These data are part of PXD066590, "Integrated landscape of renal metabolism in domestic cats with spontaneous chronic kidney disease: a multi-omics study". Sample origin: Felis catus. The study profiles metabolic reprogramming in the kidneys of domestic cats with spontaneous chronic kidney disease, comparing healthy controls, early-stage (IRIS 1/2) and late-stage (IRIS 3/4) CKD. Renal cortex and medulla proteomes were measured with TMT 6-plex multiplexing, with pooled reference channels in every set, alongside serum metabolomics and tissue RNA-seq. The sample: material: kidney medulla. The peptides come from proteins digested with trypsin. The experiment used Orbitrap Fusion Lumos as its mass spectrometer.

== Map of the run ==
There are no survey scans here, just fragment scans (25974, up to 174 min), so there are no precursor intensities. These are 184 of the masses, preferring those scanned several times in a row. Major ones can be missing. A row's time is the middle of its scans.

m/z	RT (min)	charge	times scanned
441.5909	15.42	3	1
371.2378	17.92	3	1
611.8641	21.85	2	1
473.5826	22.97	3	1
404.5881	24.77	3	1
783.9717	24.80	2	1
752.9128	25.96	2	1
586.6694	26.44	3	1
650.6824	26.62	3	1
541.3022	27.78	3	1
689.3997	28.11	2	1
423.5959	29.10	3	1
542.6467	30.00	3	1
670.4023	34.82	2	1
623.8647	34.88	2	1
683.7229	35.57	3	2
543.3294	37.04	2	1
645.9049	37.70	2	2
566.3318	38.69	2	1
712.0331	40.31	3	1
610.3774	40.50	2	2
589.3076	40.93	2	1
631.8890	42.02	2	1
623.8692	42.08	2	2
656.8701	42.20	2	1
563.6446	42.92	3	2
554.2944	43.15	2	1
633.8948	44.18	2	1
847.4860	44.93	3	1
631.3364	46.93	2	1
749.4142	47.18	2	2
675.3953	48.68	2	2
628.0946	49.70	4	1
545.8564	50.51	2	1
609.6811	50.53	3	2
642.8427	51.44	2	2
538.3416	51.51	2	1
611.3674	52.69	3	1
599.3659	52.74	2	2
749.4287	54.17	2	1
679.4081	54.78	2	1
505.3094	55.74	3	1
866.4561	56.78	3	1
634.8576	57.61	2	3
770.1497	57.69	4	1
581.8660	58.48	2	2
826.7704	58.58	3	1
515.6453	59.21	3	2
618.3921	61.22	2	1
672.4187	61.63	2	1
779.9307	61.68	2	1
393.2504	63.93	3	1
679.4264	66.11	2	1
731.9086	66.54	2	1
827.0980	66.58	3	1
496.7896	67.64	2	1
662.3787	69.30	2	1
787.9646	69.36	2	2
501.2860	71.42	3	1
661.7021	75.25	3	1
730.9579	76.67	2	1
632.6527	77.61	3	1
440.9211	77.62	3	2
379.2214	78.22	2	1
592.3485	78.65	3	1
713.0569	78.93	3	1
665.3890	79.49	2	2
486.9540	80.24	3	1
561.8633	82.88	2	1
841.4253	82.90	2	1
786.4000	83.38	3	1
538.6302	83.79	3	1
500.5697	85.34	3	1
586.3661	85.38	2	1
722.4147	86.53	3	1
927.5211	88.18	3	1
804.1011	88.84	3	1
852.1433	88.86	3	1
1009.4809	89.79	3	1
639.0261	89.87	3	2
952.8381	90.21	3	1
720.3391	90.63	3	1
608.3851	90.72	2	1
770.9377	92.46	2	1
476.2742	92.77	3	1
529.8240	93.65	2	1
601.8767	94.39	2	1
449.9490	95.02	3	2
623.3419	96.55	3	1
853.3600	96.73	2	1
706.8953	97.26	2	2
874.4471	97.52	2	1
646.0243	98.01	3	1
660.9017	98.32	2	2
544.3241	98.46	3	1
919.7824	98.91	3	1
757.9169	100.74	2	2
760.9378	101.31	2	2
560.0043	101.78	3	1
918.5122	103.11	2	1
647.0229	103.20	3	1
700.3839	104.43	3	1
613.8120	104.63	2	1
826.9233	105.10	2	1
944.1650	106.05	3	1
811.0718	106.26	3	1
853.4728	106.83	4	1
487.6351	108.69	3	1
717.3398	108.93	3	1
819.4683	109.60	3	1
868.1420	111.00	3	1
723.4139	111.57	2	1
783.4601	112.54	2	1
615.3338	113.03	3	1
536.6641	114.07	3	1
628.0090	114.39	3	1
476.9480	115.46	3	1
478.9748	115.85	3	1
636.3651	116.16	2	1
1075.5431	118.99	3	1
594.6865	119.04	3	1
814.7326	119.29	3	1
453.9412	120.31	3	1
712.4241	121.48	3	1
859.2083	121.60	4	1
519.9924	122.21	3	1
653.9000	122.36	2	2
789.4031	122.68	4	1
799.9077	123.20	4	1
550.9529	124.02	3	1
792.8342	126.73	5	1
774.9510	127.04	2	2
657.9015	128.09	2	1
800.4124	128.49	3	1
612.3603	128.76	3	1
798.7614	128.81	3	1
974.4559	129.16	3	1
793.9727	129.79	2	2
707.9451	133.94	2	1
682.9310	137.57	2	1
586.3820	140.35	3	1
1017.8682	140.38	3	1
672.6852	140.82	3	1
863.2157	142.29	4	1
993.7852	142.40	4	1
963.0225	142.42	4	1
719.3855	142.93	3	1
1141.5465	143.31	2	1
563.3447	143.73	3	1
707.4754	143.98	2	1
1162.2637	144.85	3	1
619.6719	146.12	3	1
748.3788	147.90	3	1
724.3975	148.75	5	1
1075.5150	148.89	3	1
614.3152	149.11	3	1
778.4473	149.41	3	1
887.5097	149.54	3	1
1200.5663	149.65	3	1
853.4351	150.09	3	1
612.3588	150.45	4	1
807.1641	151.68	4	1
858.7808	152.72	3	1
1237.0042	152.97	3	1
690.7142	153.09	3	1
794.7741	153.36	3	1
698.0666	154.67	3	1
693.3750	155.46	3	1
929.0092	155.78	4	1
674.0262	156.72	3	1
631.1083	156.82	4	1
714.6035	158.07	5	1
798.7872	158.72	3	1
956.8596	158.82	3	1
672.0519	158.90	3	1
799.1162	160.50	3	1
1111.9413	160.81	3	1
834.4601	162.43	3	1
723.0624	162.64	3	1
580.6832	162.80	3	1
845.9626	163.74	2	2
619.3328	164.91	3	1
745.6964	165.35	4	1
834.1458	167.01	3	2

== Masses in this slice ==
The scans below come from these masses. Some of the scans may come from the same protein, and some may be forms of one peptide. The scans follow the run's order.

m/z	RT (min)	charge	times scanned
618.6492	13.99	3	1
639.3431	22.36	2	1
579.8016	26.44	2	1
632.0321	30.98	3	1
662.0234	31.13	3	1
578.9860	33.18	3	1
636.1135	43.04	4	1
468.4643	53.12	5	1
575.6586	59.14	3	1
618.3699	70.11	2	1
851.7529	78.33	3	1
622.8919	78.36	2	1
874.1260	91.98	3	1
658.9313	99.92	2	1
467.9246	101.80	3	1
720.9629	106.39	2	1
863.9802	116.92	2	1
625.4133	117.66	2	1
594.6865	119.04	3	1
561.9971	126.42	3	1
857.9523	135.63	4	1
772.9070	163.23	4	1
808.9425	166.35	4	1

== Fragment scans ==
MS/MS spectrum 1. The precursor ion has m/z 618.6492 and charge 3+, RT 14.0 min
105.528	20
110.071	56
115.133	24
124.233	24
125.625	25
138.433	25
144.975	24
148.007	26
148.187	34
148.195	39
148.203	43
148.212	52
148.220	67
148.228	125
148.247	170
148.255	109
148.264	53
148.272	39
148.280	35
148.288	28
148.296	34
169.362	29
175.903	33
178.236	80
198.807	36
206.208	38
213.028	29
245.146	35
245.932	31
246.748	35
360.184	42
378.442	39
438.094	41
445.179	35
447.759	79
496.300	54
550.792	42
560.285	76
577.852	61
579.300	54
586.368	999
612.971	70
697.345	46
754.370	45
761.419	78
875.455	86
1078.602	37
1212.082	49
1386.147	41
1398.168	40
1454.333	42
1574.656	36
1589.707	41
Proposed peptides:
1. [TMT6plex]-DTNHGPQNHQAHLR [90%]
Source protein: 10-formyltetrahydrofolate dehydrogenase (ALDH1L1, A0ABI7XFW3)
Ion assignments: y7 875.455, y6 761.419, b3 560.285, parent-NH3+++ 612.971, imm. H 110.071, y10++ 579.300, y4 496.300, b4 697.345, b5 754.370, y9++ 550.792

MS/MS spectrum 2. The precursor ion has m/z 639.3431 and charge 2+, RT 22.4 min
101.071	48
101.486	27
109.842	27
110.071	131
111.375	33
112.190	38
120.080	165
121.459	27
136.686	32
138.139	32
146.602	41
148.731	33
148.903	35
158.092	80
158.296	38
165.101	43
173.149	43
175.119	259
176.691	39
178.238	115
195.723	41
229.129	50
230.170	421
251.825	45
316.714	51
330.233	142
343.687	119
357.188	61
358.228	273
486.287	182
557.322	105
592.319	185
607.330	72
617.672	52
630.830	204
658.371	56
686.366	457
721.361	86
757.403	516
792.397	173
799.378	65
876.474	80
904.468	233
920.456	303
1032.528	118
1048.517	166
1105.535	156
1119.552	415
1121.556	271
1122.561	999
Proposed peptides:
1. [TMT6plex]-QQAEAFQAR [99%]
Source protein: Apolipoprotein E (NOP53, A0ABI7Y5R7)
Ion assignments: b5 757.403, b4 686.366, cleaved tag 230.170, y8 920.456, b1 358.228, y1 175.119, b6 904.468, parent-NH3++ 630.830, y5 592.319, b2 486.287, y7 792.397, imm. F 120.080, a1 330.233, b7 1032.528, b3 557.322, y6 721.361, y1-NH3 158.092, a6 876.474, y3-NH3 357.188, a4 658.371, y2-NH3 229.129, imm. Q 101.071

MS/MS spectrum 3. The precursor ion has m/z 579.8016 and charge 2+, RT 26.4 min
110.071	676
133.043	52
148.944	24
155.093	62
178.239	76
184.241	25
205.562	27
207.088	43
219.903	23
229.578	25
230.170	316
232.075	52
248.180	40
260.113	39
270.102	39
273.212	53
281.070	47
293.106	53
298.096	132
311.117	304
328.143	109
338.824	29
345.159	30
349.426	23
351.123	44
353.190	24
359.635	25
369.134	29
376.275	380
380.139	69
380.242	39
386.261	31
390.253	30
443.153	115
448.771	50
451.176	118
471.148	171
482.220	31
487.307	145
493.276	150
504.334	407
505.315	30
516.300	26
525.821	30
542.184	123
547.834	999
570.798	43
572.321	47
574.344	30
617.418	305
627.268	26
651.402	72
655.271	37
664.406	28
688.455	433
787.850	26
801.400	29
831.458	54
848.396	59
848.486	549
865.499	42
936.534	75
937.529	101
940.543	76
Proposed peptides:
1. [Acetyl]-MHC[Carbamidomethyl]AIQK[TMT6plex] [99%]
Source protein: gamma-butyrobetaine dioxygenase (BBOX1, A0ABI7XT10)
Ion assignments: imm. H 110.071, y5 848.486, y4 688.455, y2 504.334, y1 376.275, cleaved tag 230.170, y3 617.418, b2 311.117, b3 471.148, y6++ 493.276, y2-NH3 487.307, int. HC[Carbamidomethyl] 298.096, b4 542.184, a3 443.153, y5-NH3 831.458, b2-H2O 293.106, imm. C(cam) 133.043, int. C[Carbamidomethyl]A 232.075, parent-H2O++ 570.798, int. HC[Carbamidomethyl]-CO 270.102, b5 655.271, int. HC[Carbamidomethyl]AI 482.220, int. C[Carbamidomethyl]AI 345.159, int. HC[Carbamidomethyl]A 369.134

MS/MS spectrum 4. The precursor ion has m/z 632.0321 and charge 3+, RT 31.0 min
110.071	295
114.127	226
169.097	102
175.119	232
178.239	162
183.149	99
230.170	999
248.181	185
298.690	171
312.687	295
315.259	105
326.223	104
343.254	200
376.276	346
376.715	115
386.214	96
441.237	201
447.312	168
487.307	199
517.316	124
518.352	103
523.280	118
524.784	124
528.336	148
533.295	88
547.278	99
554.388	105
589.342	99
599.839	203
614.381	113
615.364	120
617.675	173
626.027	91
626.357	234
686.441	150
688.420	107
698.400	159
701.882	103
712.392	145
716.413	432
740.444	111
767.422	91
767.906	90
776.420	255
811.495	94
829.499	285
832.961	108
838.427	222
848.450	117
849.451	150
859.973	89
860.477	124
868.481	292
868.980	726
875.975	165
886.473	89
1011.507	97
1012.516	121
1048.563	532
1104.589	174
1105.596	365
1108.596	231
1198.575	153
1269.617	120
Proposed peptides:
1. [TMT6plex]-IQGSTIPINQARPNR [99%]
Source protein: 10-formyltetrahydrofolate dehydrogenase (ALDH1L1, A0ABI7XFW3)
Ion assignments: cleaved tag 230.170, y9-NH3 1048.563, b5 716.413, b6 829.499, y14++ 776.420, parent-NH3+++ 626.357, y1 175.119, y7-NH3 838.427, b1 343.254, b5-H2O 698.400, b3 528.336, y13++ 712.392, y9-NH3++ 524.784, b4 615.364, a5 688.420, a1 315.259, y3 386.214, parent-H2O+++ 626.027, y14-H2O++ 767.422, y14-NH3++ 767.906, y9++ 533.295

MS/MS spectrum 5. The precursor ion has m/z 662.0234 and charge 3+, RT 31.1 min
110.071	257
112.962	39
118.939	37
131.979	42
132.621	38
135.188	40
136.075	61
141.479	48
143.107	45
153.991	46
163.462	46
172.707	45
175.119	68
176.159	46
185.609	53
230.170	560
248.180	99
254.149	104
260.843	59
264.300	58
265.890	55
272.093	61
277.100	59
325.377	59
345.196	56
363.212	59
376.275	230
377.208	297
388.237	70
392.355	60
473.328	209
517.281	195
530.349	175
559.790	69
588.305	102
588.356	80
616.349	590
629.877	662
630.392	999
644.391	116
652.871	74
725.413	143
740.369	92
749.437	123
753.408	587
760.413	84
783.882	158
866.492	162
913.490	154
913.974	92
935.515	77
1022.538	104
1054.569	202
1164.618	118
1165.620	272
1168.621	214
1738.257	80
Proposed peptides:
1. [TMT6plex]-GETVHIPTM[Oxidation]ENGPK[TMT6plex] [98%]
Source protein: Branched-chain-amino-acid aminotransferase (BCAT1, A0ABI7XPE7)
Ion assignments: b4 616.349, b5 753.408, cleaved tag 230.170, b5++ 377.208, imm. H 110.071, y1 376.275, y2 473.328, y8-CH4SO 1054.569, b3 517.281, y3 530.349, b6 866.492, a5 725.413, y4 644.391, a4 588.356, a2 388.237, y8++ 559.790

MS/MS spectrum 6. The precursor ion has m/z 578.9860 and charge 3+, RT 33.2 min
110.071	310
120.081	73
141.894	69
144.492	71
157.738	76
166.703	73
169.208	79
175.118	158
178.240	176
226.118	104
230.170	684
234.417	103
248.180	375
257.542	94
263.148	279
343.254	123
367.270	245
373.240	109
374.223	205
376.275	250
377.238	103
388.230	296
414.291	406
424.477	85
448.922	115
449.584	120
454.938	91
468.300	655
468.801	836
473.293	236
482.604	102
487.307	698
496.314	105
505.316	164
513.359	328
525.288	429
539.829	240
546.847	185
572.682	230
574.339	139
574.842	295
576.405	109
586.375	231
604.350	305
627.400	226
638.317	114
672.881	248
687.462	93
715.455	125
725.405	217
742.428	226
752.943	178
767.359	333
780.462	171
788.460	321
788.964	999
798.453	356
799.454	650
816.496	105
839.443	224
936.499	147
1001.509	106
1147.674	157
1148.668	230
Proposed peptides:
1. [TMT6plex]-LAVNN[Deamidated]GPNSLHGGVR [90%]
Source protein: Aldose 1-epimerase (GALM, A0ABI7YSR3)
Ion assignments: cleaved tag 230.170, b6 799.454, y5 525.288, b2 414.291, b3 513.359, imm. H 110.071, y4 388.230, y5++ 263.148, b5 742.428, b4 627.400, y8 839.443, y7 725.405, y1 175.118, y9 936.499, b1 343.254

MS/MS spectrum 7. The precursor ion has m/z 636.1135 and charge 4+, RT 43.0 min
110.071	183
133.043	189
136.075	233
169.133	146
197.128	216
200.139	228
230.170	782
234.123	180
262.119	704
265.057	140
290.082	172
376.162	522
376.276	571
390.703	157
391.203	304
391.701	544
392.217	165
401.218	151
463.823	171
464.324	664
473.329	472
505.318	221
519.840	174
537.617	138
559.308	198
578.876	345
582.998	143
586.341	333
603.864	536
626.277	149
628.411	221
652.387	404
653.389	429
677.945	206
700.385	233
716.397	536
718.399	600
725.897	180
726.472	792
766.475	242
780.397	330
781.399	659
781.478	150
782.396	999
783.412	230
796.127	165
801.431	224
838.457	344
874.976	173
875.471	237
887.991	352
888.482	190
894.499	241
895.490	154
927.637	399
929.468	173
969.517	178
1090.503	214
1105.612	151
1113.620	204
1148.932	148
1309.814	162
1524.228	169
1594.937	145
Proposed peptides:
1. [TMT6plex]-ELNNTC[Carbamidomethyl]EPVVTQPK[TMT6plex]PK[TMT6plex] [99%]
Source protein: Heat shock protein 105 kDa (HSPA4L, A0ABI7YCK3)
Ion assignments: y9++ 726.472, cleaved tag 230.170, y4++ 464.324, y1 376.276, y2 473.329, y4 927.637, y6++ 578.876, b3 586.341, b4 700.385, b5 801.431, y7++ 628.411, b7 1090.503, y8++ 677.945, imm. C(cam) 133.043, y5-NH3++ 519.840

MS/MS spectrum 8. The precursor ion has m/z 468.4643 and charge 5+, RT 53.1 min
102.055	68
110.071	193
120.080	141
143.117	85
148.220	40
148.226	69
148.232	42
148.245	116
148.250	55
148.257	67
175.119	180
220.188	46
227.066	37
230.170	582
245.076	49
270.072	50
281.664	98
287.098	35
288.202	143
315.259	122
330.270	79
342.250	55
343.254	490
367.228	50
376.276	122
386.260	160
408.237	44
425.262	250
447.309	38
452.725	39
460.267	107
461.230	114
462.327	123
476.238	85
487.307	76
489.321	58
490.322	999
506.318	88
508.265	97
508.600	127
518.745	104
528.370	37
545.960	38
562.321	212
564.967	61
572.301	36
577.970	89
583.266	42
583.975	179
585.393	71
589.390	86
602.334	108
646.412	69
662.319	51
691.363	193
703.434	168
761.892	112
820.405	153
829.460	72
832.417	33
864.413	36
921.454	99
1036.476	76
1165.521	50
Proposed peptides:
1. [TMT6plex]-LFVGGIK[TMT6plex]EDTEEHHLR [50%]
2. [TMT6plex]-IFVGGIK[TMT6plex]EDTEEHHLR [50%]
Leucine and isoleucine cannot be told apart here.
Source protein: Heterogeneous nuclear ribonucleoproteins A2/B1 (HNRNPA2B1, A0ABI7XMU6)
Ion assignments for the first candidate: b2 490.322, cleaved tag 230.170, b1 343.254, y3 425.262, y4 562.321, imm. H 110.071, y5 691.363, y1 175.119, y13+++ 583.975, b5 703.434, y6 820.405, y2 288.202, imm. F 120.080, y10+++ 13C 508.600, a2 462.327, a1 315.259, y7++ 461.230, y10++ 761.892, int. K[TMT6plex]ED 602.334, y8++ 518.745, y7 921.454, y4++ 281.664, y10+++ 508.265, b3 589.390, int. K[TMT6plex]E 487.307, y8 1036.476, int. GGIK[TMT6plex] 585.393, b4 646.412, imm. E 102.055, y12+++ 564.967, y9 1165.521, int. ED 245.076, y3-NH3 408.237, y9++ 583.266, y11+++ 545.960, int. ED-H2O 227.066, int. GIK[TMT6plex] 528.370

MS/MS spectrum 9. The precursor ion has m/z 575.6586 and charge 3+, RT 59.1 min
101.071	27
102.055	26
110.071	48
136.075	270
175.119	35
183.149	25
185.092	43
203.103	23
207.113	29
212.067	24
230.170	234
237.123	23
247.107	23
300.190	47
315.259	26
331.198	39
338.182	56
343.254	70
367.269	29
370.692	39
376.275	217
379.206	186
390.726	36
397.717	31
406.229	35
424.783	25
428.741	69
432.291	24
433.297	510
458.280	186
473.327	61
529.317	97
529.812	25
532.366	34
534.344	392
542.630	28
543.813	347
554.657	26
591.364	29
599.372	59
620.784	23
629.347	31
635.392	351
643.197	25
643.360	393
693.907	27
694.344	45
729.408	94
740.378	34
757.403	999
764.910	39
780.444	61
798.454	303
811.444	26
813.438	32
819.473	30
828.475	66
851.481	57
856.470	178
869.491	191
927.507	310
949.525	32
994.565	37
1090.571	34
Proposed peptides:
1. [TMT6plex]-IDANNVAYTTGK[TMT6plex] [99%]
Source protein: gamma-butyrobetaine dioxygenase (BBOX1, A0ABI7XT10)
Ion assignments: b5 757.403, y2 433.297, b4 643.360, y3 534.344, y4 635.392, b7 927.507, y5 798.454, imm. Y 136.075, cleaved tag 230.170, y1 376.275, y6 869.491, b2 458.280, b6 856.470, b3 529.317, a5 729.408, b1 343.254, a6 828.475, y5-H2O 780.444, y6-H2O 851.481, int. TT-H2O 185.092, y5-H2O++ 390.726, b5-NH3 740.378, b8 1090.571, a1 315.259, int. TT 203.103

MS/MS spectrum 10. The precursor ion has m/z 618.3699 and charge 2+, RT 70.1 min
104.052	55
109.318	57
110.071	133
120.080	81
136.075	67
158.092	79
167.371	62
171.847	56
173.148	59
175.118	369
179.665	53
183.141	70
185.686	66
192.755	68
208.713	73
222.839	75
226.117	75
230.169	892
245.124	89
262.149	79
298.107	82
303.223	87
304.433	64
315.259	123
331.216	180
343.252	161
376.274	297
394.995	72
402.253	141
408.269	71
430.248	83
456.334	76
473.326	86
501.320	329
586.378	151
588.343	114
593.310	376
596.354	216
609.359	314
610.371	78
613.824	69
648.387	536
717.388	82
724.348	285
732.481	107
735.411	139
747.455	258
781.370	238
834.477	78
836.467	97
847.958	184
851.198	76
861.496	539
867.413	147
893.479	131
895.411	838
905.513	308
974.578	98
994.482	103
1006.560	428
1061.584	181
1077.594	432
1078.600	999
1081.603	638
Proposed peptides:
1. [TMT6plex]-TAVFVNISR [99%]
Source protein: Glyoxylate and hydroxypyruvate reductase (GRHPR, A0ABI7WNE2)
Ion assignments: cleaved tag 230.169, b6 861.496, b4 648.387, y1 175.118, b3 501.320, parent-H2O++ 609.359, y8 905.513, b5 747.455, b1 331.216, b2 402.253, y6 735.411, y5 588.343, b7 974.578, y2-NH3 245.124, a1 303.223, a3 473.326, imm. F 120.080, y2 262.149, y1-NH3 158.092, y7 834.477

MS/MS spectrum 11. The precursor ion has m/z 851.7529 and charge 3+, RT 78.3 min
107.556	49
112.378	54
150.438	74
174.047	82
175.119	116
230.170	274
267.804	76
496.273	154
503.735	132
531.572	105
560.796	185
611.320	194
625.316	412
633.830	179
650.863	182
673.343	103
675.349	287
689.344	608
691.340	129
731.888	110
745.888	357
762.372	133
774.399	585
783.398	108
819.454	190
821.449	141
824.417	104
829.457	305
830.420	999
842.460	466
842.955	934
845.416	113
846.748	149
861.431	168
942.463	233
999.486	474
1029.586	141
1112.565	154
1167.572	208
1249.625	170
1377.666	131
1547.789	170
Proposed peptides:
1. [TMT6plex]-AYREELEEQLGPM[Oxidation]ASETQAR [90%]
Source protein: Apolipoprotein E (NOP53, A0ABI7Y5R7)
Ion assignments: parent-CH4SO+++ 830.420, b9++ 689.344, b11++ 774.399, y10-CH4SO 999.486, b8++ 625.316, b10++ 745.888, cleaved tag 230.170, y9-CH4SO 942.463, b7++ 560.796, b11 1547.789, b8 1249.625, b5-NH3 861.431, y11-CH4SO 1112.565, b6++ 496.273, y7 762.372, y9++ 503.735, y6 691.340, y1 175.119, y8-CH4SO 845.416

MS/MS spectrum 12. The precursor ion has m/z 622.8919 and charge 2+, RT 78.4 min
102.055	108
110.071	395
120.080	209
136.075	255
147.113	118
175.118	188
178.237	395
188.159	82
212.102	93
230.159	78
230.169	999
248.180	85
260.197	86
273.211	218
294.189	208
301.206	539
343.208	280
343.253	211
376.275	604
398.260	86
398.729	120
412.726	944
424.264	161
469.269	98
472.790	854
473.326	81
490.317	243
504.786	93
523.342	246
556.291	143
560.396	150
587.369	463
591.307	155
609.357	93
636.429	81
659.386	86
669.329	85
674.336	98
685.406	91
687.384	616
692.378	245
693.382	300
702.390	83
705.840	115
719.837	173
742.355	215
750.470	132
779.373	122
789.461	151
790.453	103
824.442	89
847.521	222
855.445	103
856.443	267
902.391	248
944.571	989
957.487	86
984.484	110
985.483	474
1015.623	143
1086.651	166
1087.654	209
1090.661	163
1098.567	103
Proposed peptides:
1. [TMT6plex]-APPNLFK[TMT6plex] [99%]
Source protein: Calpain-2 catalytic subunit (CAPN2, A0ABI7WJN4)
Ion assignments: cleaved tag 230.169, y6 944.571, y6++ 472.790, y1 376.275, b1 301.206, y2 523.342, y5 847.521, a1 273.211, imm. F 120.080, y5++ 424.264, y4 750.470, b4 609.357, b2 398.260, y3 636.429

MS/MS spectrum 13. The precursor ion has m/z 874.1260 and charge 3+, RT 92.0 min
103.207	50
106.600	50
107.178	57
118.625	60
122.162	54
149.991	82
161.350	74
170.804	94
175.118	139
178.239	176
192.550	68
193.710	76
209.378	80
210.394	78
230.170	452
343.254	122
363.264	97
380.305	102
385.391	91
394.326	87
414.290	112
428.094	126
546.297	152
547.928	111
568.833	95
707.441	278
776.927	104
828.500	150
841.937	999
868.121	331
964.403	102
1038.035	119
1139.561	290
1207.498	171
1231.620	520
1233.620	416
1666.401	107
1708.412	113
Proposed peptides:
1. [TMT6plex]-LALEATIK[TMT6plex]DNEC[Carbamidomethyl]EEGSGGIR [90%]
Source protein: Solute carrier family 12 member 1 (SLC12A1, A0ABI7XXG8)
Ion assignments: cleaved tag 230.170, parent-H2O+++ 868.121, y19++ 1139.561, b9++ 707.441, y11 1207.498, y6 546.297, b6 828.500, y1 175.118, b1 343.254, b14++ 1038.035, b2 414.290, y9 964.403

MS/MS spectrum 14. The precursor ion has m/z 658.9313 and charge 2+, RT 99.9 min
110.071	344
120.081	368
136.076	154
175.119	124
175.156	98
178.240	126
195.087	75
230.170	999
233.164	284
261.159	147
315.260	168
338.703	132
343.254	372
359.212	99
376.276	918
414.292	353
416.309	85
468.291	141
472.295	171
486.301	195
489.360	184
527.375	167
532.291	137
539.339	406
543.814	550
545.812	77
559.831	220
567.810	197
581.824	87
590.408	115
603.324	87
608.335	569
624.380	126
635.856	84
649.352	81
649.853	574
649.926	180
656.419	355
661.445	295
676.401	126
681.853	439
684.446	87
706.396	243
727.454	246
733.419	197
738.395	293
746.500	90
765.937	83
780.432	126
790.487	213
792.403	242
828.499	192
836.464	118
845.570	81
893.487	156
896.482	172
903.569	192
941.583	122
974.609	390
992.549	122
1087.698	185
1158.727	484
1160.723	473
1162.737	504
Against scan 13, the neutral mass is about 1303.51 Da lighter. Shared peaks include scan 13's b1, b2 and b6.
Proposed peptides:
1. [TMT6plex]-LALEATIK[TMT6plex] [99%]
Source protein: Solute carrier family 12 member 1 (SLC12A1, A0ABI7XXG8)
Ion assignments: cleaved tag 230.170, y1 376.276, y7 974.609, b1 343.254, b4 656.419, b2 414.292, y4 661.445, b5 727.454, y5 790.487, y6 903.569, b6 828.499, y2 489.360, parent-H2O++ 649.926, a1 315.260, b3 527.375, b7 941.583, y3 590.408

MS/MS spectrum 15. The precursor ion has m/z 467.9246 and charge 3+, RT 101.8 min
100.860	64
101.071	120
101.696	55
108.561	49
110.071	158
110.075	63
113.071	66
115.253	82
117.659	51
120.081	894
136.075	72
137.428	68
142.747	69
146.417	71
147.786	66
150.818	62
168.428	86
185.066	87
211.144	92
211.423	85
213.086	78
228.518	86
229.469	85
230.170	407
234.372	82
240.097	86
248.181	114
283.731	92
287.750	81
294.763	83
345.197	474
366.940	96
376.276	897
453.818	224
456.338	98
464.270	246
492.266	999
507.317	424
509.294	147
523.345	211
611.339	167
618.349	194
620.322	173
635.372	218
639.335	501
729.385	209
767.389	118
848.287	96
Proposed peptides:
1. [TMT6plex]-DFFQQMK[TMT6plex] [99%]
Source protein: Glyoxylate and hydroxypyruvate reductase (GRHPR, A0ABI7WNE2)
Ion assignments: b2 492.266, y1 376.276, imm. F 120.081, b3 639.335, b1 345.197, y2 507.317, cleaved tag 230.170, a2 464.270, y3 635.372, y3-NH3 618.349, a3 611.339, imm. Q 101.071, b4 767.389

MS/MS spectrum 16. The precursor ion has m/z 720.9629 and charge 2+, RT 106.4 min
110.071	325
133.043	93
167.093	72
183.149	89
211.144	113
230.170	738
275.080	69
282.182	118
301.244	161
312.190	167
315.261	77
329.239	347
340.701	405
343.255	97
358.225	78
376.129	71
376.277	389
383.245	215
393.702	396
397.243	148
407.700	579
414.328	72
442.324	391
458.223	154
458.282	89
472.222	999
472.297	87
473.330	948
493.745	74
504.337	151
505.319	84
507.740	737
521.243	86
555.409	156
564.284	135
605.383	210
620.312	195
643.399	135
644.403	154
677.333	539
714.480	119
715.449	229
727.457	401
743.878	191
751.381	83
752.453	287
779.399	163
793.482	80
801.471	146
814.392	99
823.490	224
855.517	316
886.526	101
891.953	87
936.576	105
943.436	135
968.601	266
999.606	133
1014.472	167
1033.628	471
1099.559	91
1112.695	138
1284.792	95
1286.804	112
Proposed peptides:
1. [TMT6plex]-VLLGDQIPK[TMT6plex] [99%]
Source protein: Proteasome subunit beta (PSMB6, A0ABI7ZXE7)
Ion assignments: y2 473.330, cleaved tag 230.170, b5 727.457, b2 442.324, y1 376.277, b1 329.239, b6 855.517, b7 968.601, a1 301.244, b3 555.409, y8 1112.695, y7 999.606, y4 714.480, y6 886.526, a2 414.328

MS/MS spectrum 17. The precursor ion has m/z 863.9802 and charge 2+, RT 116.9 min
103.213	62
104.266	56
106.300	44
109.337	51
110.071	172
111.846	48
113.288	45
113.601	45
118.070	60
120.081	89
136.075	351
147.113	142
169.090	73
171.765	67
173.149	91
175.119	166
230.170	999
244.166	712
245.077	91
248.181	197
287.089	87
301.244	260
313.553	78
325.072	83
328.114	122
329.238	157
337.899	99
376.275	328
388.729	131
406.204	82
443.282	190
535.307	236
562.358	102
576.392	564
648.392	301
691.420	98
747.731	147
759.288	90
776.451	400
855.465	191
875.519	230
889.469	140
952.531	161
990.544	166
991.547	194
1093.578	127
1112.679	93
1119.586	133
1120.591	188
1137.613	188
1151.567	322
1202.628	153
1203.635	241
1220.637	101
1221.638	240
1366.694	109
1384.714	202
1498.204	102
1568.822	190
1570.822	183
Proposed peptides:
1. [TMT6plex]-VNFGQNFDSLK[TMT6plex] [99%]
Source protein: VWFA domain-containing protein (COL6A6, A0ABI7ZNB0)
Ion assignments: cleaved tag 230.170, y3 576.392, y1 376.275, b8 1151.567, a1 301.244, parent-NH3++ 855.465, b2 443.282, y8-NH3 1120.591, y8 1137.613, y6 952.531, b1 329.238, b6 889.469, a3 562.358, y4 691.420, imm. F 120.081

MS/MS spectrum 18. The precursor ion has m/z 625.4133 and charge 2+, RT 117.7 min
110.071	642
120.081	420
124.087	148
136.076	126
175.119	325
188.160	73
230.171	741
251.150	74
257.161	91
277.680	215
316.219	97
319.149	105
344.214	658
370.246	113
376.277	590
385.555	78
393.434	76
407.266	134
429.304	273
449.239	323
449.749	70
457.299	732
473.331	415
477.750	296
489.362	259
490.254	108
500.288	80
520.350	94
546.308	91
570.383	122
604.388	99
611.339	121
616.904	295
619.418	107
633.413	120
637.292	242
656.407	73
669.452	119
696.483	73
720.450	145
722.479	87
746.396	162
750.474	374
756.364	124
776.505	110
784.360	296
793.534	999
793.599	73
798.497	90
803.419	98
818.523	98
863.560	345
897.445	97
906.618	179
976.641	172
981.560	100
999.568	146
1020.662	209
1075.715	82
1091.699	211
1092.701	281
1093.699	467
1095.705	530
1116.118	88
Proposed peptides:
1. [TMT6plex]-NLPPVLLVR [99%]
Source protein: Solute carrier family 12 member 1 (SLC12A1, A0ABI7XXG8)
Ion assignments: y7 793.534, cleaved tag 230.171, b2 457.299, b1 344.214, b5 750.474, b6 863.560, y1 175.119, parent-NH3++ 616.904, a2 429.304, y8 906.618, b7 976.641, int. LPPV 407.266, y3-NH3 370.246, y7-NH3 776.505, int. PPVLLV 619.418, a1 316.219, int. PPVLL 520.350, y2-NH3 257.161, a5 722.479, b8 1075.715, y6 696.483

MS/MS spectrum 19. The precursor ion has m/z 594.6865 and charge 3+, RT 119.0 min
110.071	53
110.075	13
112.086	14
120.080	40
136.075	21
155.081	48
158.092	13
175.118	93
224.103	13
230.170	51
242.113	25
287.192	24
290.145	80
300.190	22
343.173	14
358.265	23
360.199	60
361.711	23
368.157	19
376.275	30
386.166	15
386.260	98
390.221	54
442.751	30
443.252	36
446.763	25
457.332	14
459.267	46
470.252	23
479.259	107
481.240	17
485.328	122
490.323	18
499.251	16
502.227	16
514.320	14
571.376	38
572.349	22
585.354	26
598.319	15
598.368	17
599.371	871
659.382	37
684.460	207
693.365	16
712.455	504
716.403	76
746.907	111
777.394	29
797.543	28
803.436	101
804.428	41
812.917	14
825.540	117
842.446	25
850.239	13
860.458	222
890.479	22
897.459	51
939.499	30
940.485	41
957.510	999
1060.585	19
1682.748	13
Proposed peptides:
1. [TMT6plex]-GVVNILPGSGSLVGQR [99%]
Source protein: 10-formyltetrahydrofolate dehydrogenase (ALDH1L1, A0ABI7XFW3)
Ion assignments: y10 957.510, b4 599.371, b5 712.455, y9 860.458, a5 684.460, b3 485.328, b6 825.540, y10++ 479.259, y8 803.436, b2 386.260, y1 175.118, y7 716.403, y3 360.199, cleaved tag 230.170, int. PG 155.081, y4 459.267, y10-NH3 940.485, a4 571.376, y6 659.382, y10-H2O 939.499, a6 797.543, int. PGS 242.113, y9-H2O 842.446, b1 287.192, y10-H2O++ 470.252, a2 358.265, int. SLV 300.190, y5 572.349, int. PGSGSL 499.251, int. PGSGS 386.166, y3-NH3 343.173, imm. R-NH3 112.086, a3 457.332, y1-NH3 158.092, int. PGS-H2O 224.103

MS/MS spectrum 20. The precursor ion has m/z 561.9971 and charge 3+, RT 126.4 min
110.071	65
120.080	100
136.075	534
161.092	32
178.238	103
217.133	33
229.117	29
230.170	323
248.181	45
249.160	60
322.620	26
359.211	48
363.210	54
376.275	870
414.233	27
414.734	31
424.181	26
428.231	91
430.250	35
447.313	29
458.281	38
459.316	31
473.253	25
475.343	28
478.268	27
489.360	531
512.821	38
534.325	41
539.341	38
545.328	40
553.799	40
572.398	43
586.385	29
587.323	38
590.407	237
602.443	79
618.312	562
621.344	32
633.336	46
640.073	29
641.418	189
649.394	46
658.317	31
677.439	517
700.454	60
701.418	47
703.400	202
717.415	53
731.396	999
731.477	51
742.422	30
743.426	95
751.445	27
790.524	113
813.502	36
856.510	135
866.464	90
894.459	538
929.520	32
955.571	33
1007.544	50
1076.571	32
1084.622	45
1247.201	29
Proposed peptides:
1. [TMT6plex]-EAMGIYISTLK[TMT6plex] [99%]
Source protein: Activator of Hsp90 ATPase AHSA1-like N-terminal domain-containing protein (AHSA1, A0ABI7ZSU1)
Ion assignments: b5 731.396, y1 376.275, b4 618.312, b6 894.459, imm. Y 136.075, y2 489.360, y4 677.439, cleaved tag 230.170, y3 590.407, a5 703.400, y5 790.524, a6 866.464, b7 1007.544, b1 359.211, y3-H2O 572.398, b2 430.250, b8-H2O 1076.571

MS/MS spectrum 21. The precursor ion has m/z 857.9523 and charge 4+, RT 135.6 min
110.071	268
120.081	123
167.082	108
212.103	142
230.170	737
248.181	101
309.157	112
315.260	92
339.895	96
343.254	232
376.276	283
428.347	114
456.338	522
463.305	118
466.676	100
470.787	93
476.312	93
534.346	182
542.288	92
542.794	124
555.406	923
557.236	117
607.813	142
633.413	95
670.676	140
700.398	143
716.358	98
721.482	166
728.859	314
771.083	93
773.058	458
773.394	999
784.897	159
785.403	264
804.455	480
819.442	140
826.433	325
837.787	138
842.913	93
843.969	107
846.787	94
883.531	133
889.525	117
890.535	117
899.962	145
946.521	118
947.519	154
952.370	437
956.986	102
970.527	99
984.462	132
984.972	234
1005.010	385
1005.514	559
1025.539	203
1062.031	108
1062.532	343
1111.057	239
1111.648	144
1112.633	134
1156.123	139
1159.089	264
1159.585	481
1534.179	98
Proposed peptides:
1. [TMT6plex]-LLVPC[Carbamidomethyl]ALDPPNPN[Deamidated]C[Carbamidomethyl]YVC[Carbamidomethyl]ASK[TMT6plex]PEVTVR [45%]
2. [TMT6plex]-LLVPC[Carbamidomethyl]ALDPPN[Deamidated]PNC[Carbamidomethyl]YVC[Carbamidomethyl]ASK[TMT6plex]PEVTVR [15%]
3. something else [40%]
These differ only in where the modification sits.
Source protein: SUMO-activating enzyme subunit 2 (UBA2, A0ABI7XL37), if the peptide is right
Ion assignments for the first candidate: y18+++ 773.394, b3 555.406, cleaved tag 230.170, y15++ 1005.514, b2 456.338, y18++ 1159.585, y16++ 1062.532, y17++ 1111.057, b1 343.254, b8 1111.648, y6 700.398, y15+++ 670.676, y12++ 819.442, b6 883.531, a2 428.347, int. PPN 309.157, y14++ 956.986, a1 315.260

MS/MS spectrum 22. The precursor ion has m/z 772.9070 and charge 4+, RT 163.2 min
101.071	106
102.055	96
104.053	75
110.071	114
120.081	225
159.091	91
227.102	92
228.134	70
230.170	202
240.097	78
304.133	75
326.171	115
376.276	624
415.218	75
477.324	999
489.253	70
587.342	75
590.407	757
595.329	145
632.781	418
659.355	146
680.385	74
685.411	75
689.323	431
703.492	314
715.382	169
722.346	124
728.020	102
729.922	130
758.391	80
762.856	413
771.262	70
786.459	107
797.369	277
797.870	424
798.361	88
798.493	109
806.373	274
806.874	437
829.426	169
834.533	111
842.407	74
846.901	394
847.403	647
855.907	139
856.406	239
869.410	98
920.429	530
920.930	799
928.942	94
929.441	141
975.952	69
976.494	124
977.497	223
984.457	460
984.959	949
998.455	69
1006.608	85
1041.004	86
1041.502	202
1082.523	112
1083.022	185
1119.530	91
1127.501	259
Proposed peptides:
1. [TMT6plex]-VMYMDEEHLFSVEQITAMLLTK[TMT6plex] as its M+2 isotope [99%]
Source protein: Heat shock protein 105 kDa (HSPA4L, A0ABI7YCK3)
Ion assignments: y2 477.324, b14++ 13C 984.959, b13++ 13C 920.930, y3 590.407, b12-H2O++ 13C 847.403, y1 376.276, b13++ 920.429, b14++ 984.457, b11++ 13C 806.874, b9++ 689.323, b11-H2O++ 13C 797.870, b8++ 632.781, b10++ 762.856, b12-H2O++ 846.901, y4 703.492, b11-H2O++ 797.369, b11++ 806.373, b7 1127.501, b12++ 13C 856.406, imm. F 120.081, cleaved tag 230.170, b15++ 13C 1041.502, b16-H2O++ 13C 1083.022, b12++ 855.907, y11-NH3++ 729.922, imm. H 110.071, b16-H2O++ 1082.523, y5 834.533, imm. Q 101.071, b5 869.410, imm. E 102.055, b15++ 1041.004, y7 1006.608, int. TAM 304.133, imm. M 104.053, y10-NH3++ 680.385, b14-NH3++ 975.952, b6 998.455

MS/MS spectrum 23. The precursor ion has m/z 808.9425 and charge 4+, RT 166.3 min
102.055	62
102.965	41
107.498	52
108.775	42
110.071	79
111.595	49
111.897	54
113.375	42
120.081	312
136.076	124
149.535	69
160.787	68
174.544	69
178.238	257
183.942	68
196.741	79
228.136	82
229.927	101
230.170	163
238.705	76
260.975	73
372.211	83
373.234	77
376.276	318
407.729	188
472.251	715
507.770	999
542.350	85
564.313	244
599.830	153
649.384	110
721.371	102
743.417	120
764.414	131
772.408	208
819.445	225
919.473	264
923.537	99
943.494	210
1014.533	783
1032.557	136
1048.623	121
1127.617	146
Proposed peptides:
1. [TMT6plex]-LQADDFLQDYTLLINILHSEDLGK[TMT6plex] [90%]
Source protein: SUMO-activating enzyme subunit 2 (UBA2, A0ABI7XL37)
Ion assignments: y7++ 507.770, y7 1014.533, y1 376.276, imm. F 120.081, b6 919.473, y8++ 564.313, b5 772.408, cleaved tag 230.170, y8 1127.617, b7 1032.557, imm. Y 136.076, b3 542.350, int. IN 228.136, imm. H 110.071, imm. E 102.055

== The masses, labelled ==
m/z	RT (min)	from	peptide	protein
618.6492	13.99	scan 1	[TMT6plex]-DTNHGPQNHQAHLR	ALDH1L1
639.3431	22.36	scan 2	[TMT6plex]-QQAEAFQAR	NOP53
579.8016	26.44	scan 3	[Acetyl]-MHC[Carbamidomethyl]AIQK[TMT6plex]	BBOX1
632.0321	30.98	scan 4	[TMT6plex]-IQGSTIPINQARPNR	ALDH1L1
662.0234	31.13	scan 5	[TMT6plex]-GETVHIPTM[Oxidation]ENGPK[TMT6plex]	BCAT1
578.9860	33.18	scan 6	[TMT6plex]-LAVNN[Deamidated]GPNSLHGGVR	GALM
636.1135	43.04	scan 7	[TMT6plex]-ELNNTC[Carbamidomethyl]EPVVTQPK[TMT6plex]PK[TMT6plex]	HSPA4L
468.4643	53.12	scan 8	[TMT6plex]-LFVGGIK[TMT6plex]EDTEEHHLR (I or L uncertain)	HNRNPA2B1
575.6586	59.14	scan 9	[TMT6plex]-IDANNVAYTTGK[TMT6plex]	BBOX1
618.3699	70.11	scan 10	[TMT6plex]-TAVFVNISR	GRHPR
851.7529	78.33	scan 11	[TMT6plex]-AYREELEEQLGPM[Oxidation]ASETQAR	NOP53
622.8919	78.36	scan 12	[TMT6plex]-APPNLFK[TMT6plex]	CAPN2
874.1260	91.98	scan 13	[TMT6plex]-LALEATIK[TMT6plex]DNEC[Carbamidomethyl]EEGSGGIR	SLC12A1
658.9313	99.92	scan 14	[TMT6plex]-LALEATIK[TMT6plex]	SLC12A1
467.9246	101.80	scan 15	[TMT6plex]-DFFQQMK[TMT6plex]	GRHPR
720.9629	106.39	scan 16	[TMT6plex]-VLLGDQIPK[TMT6plex]	PSMB6
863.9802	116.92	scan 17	[TMT6plex]-VNFGQNFDSLK[TMT6plex]	COL6A6
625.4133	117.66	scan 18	[TMT6plex]-NLPPVLLVR	SLC12A1
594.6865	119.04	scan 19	[TMT6plex]-GVVNILPGSGSLVGQR	ALDH1L1
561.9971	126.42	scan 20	[TMT6plex]-EAMGIYISTLK[TMT6plex]	AHSA1
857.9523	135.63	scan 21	[TMT6plex]-LLVPC[Carbamidomethyl]ALDPPNPN[Deamidated]C[Carbamidomethyl]YVC[Carbamidomethyl]ASK[TMT6plex]PEVTVR (only a guess)	UBA2, if the peptide is right
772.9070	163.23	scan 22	[TMT6plex]-VMYMDEEHLFSVEQITAMLLTK[TMT6plex] as its M+2 isotope	HSPA4L
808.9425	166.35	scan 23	[TMT6plex]-LQADDFLQDYTLLINILHSEDLGK[TMT6plex]	UBA2

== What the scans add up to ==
- Scans 1, 4 and 19: 3 peptides of 10-formyltetrahydrofolate dehydrogenase (ALDH1L1, A0ABI7XFW3). These scans cover residues 540-554, 621-636 and 743-756 of its 902 residues.
- Scans 2 and 11: 2 peptides of Apolipoprotein E (NOP53, A0ABI7Y5R7). These scans cover residues 304-323 and 472-480 of its 519 residues.
- Scans 3 and 9: 2 peptides of gamma-butyrobetaine dioxygenase (BBOX1, A0ABI7XT10). These scans cover residues 1-7 and 187-198 of its 387 residues.
- Scans 7 and 22: 2 peptides of Heat shock protein 105 kDa (HSPA4L, A0ABI7YCK3). These scans cover residues 124-145 and 813-828 of its 880 residues.
- Scans 10 and 15: 2 peptides of Glyoxylate and hydroxypyruvate reductase (GRHPR, A0ABI7WNE2). These scans cover residues 327-333 and 335-343 of its 426 residues.
- Scans 13, 14 and 18: 3 peptides of Solute carrier family 12 member 1 (SLC12A1, A0ABI7XXG8). These scans cover residues 872-891 and 1113-1121 of its 1132 residues.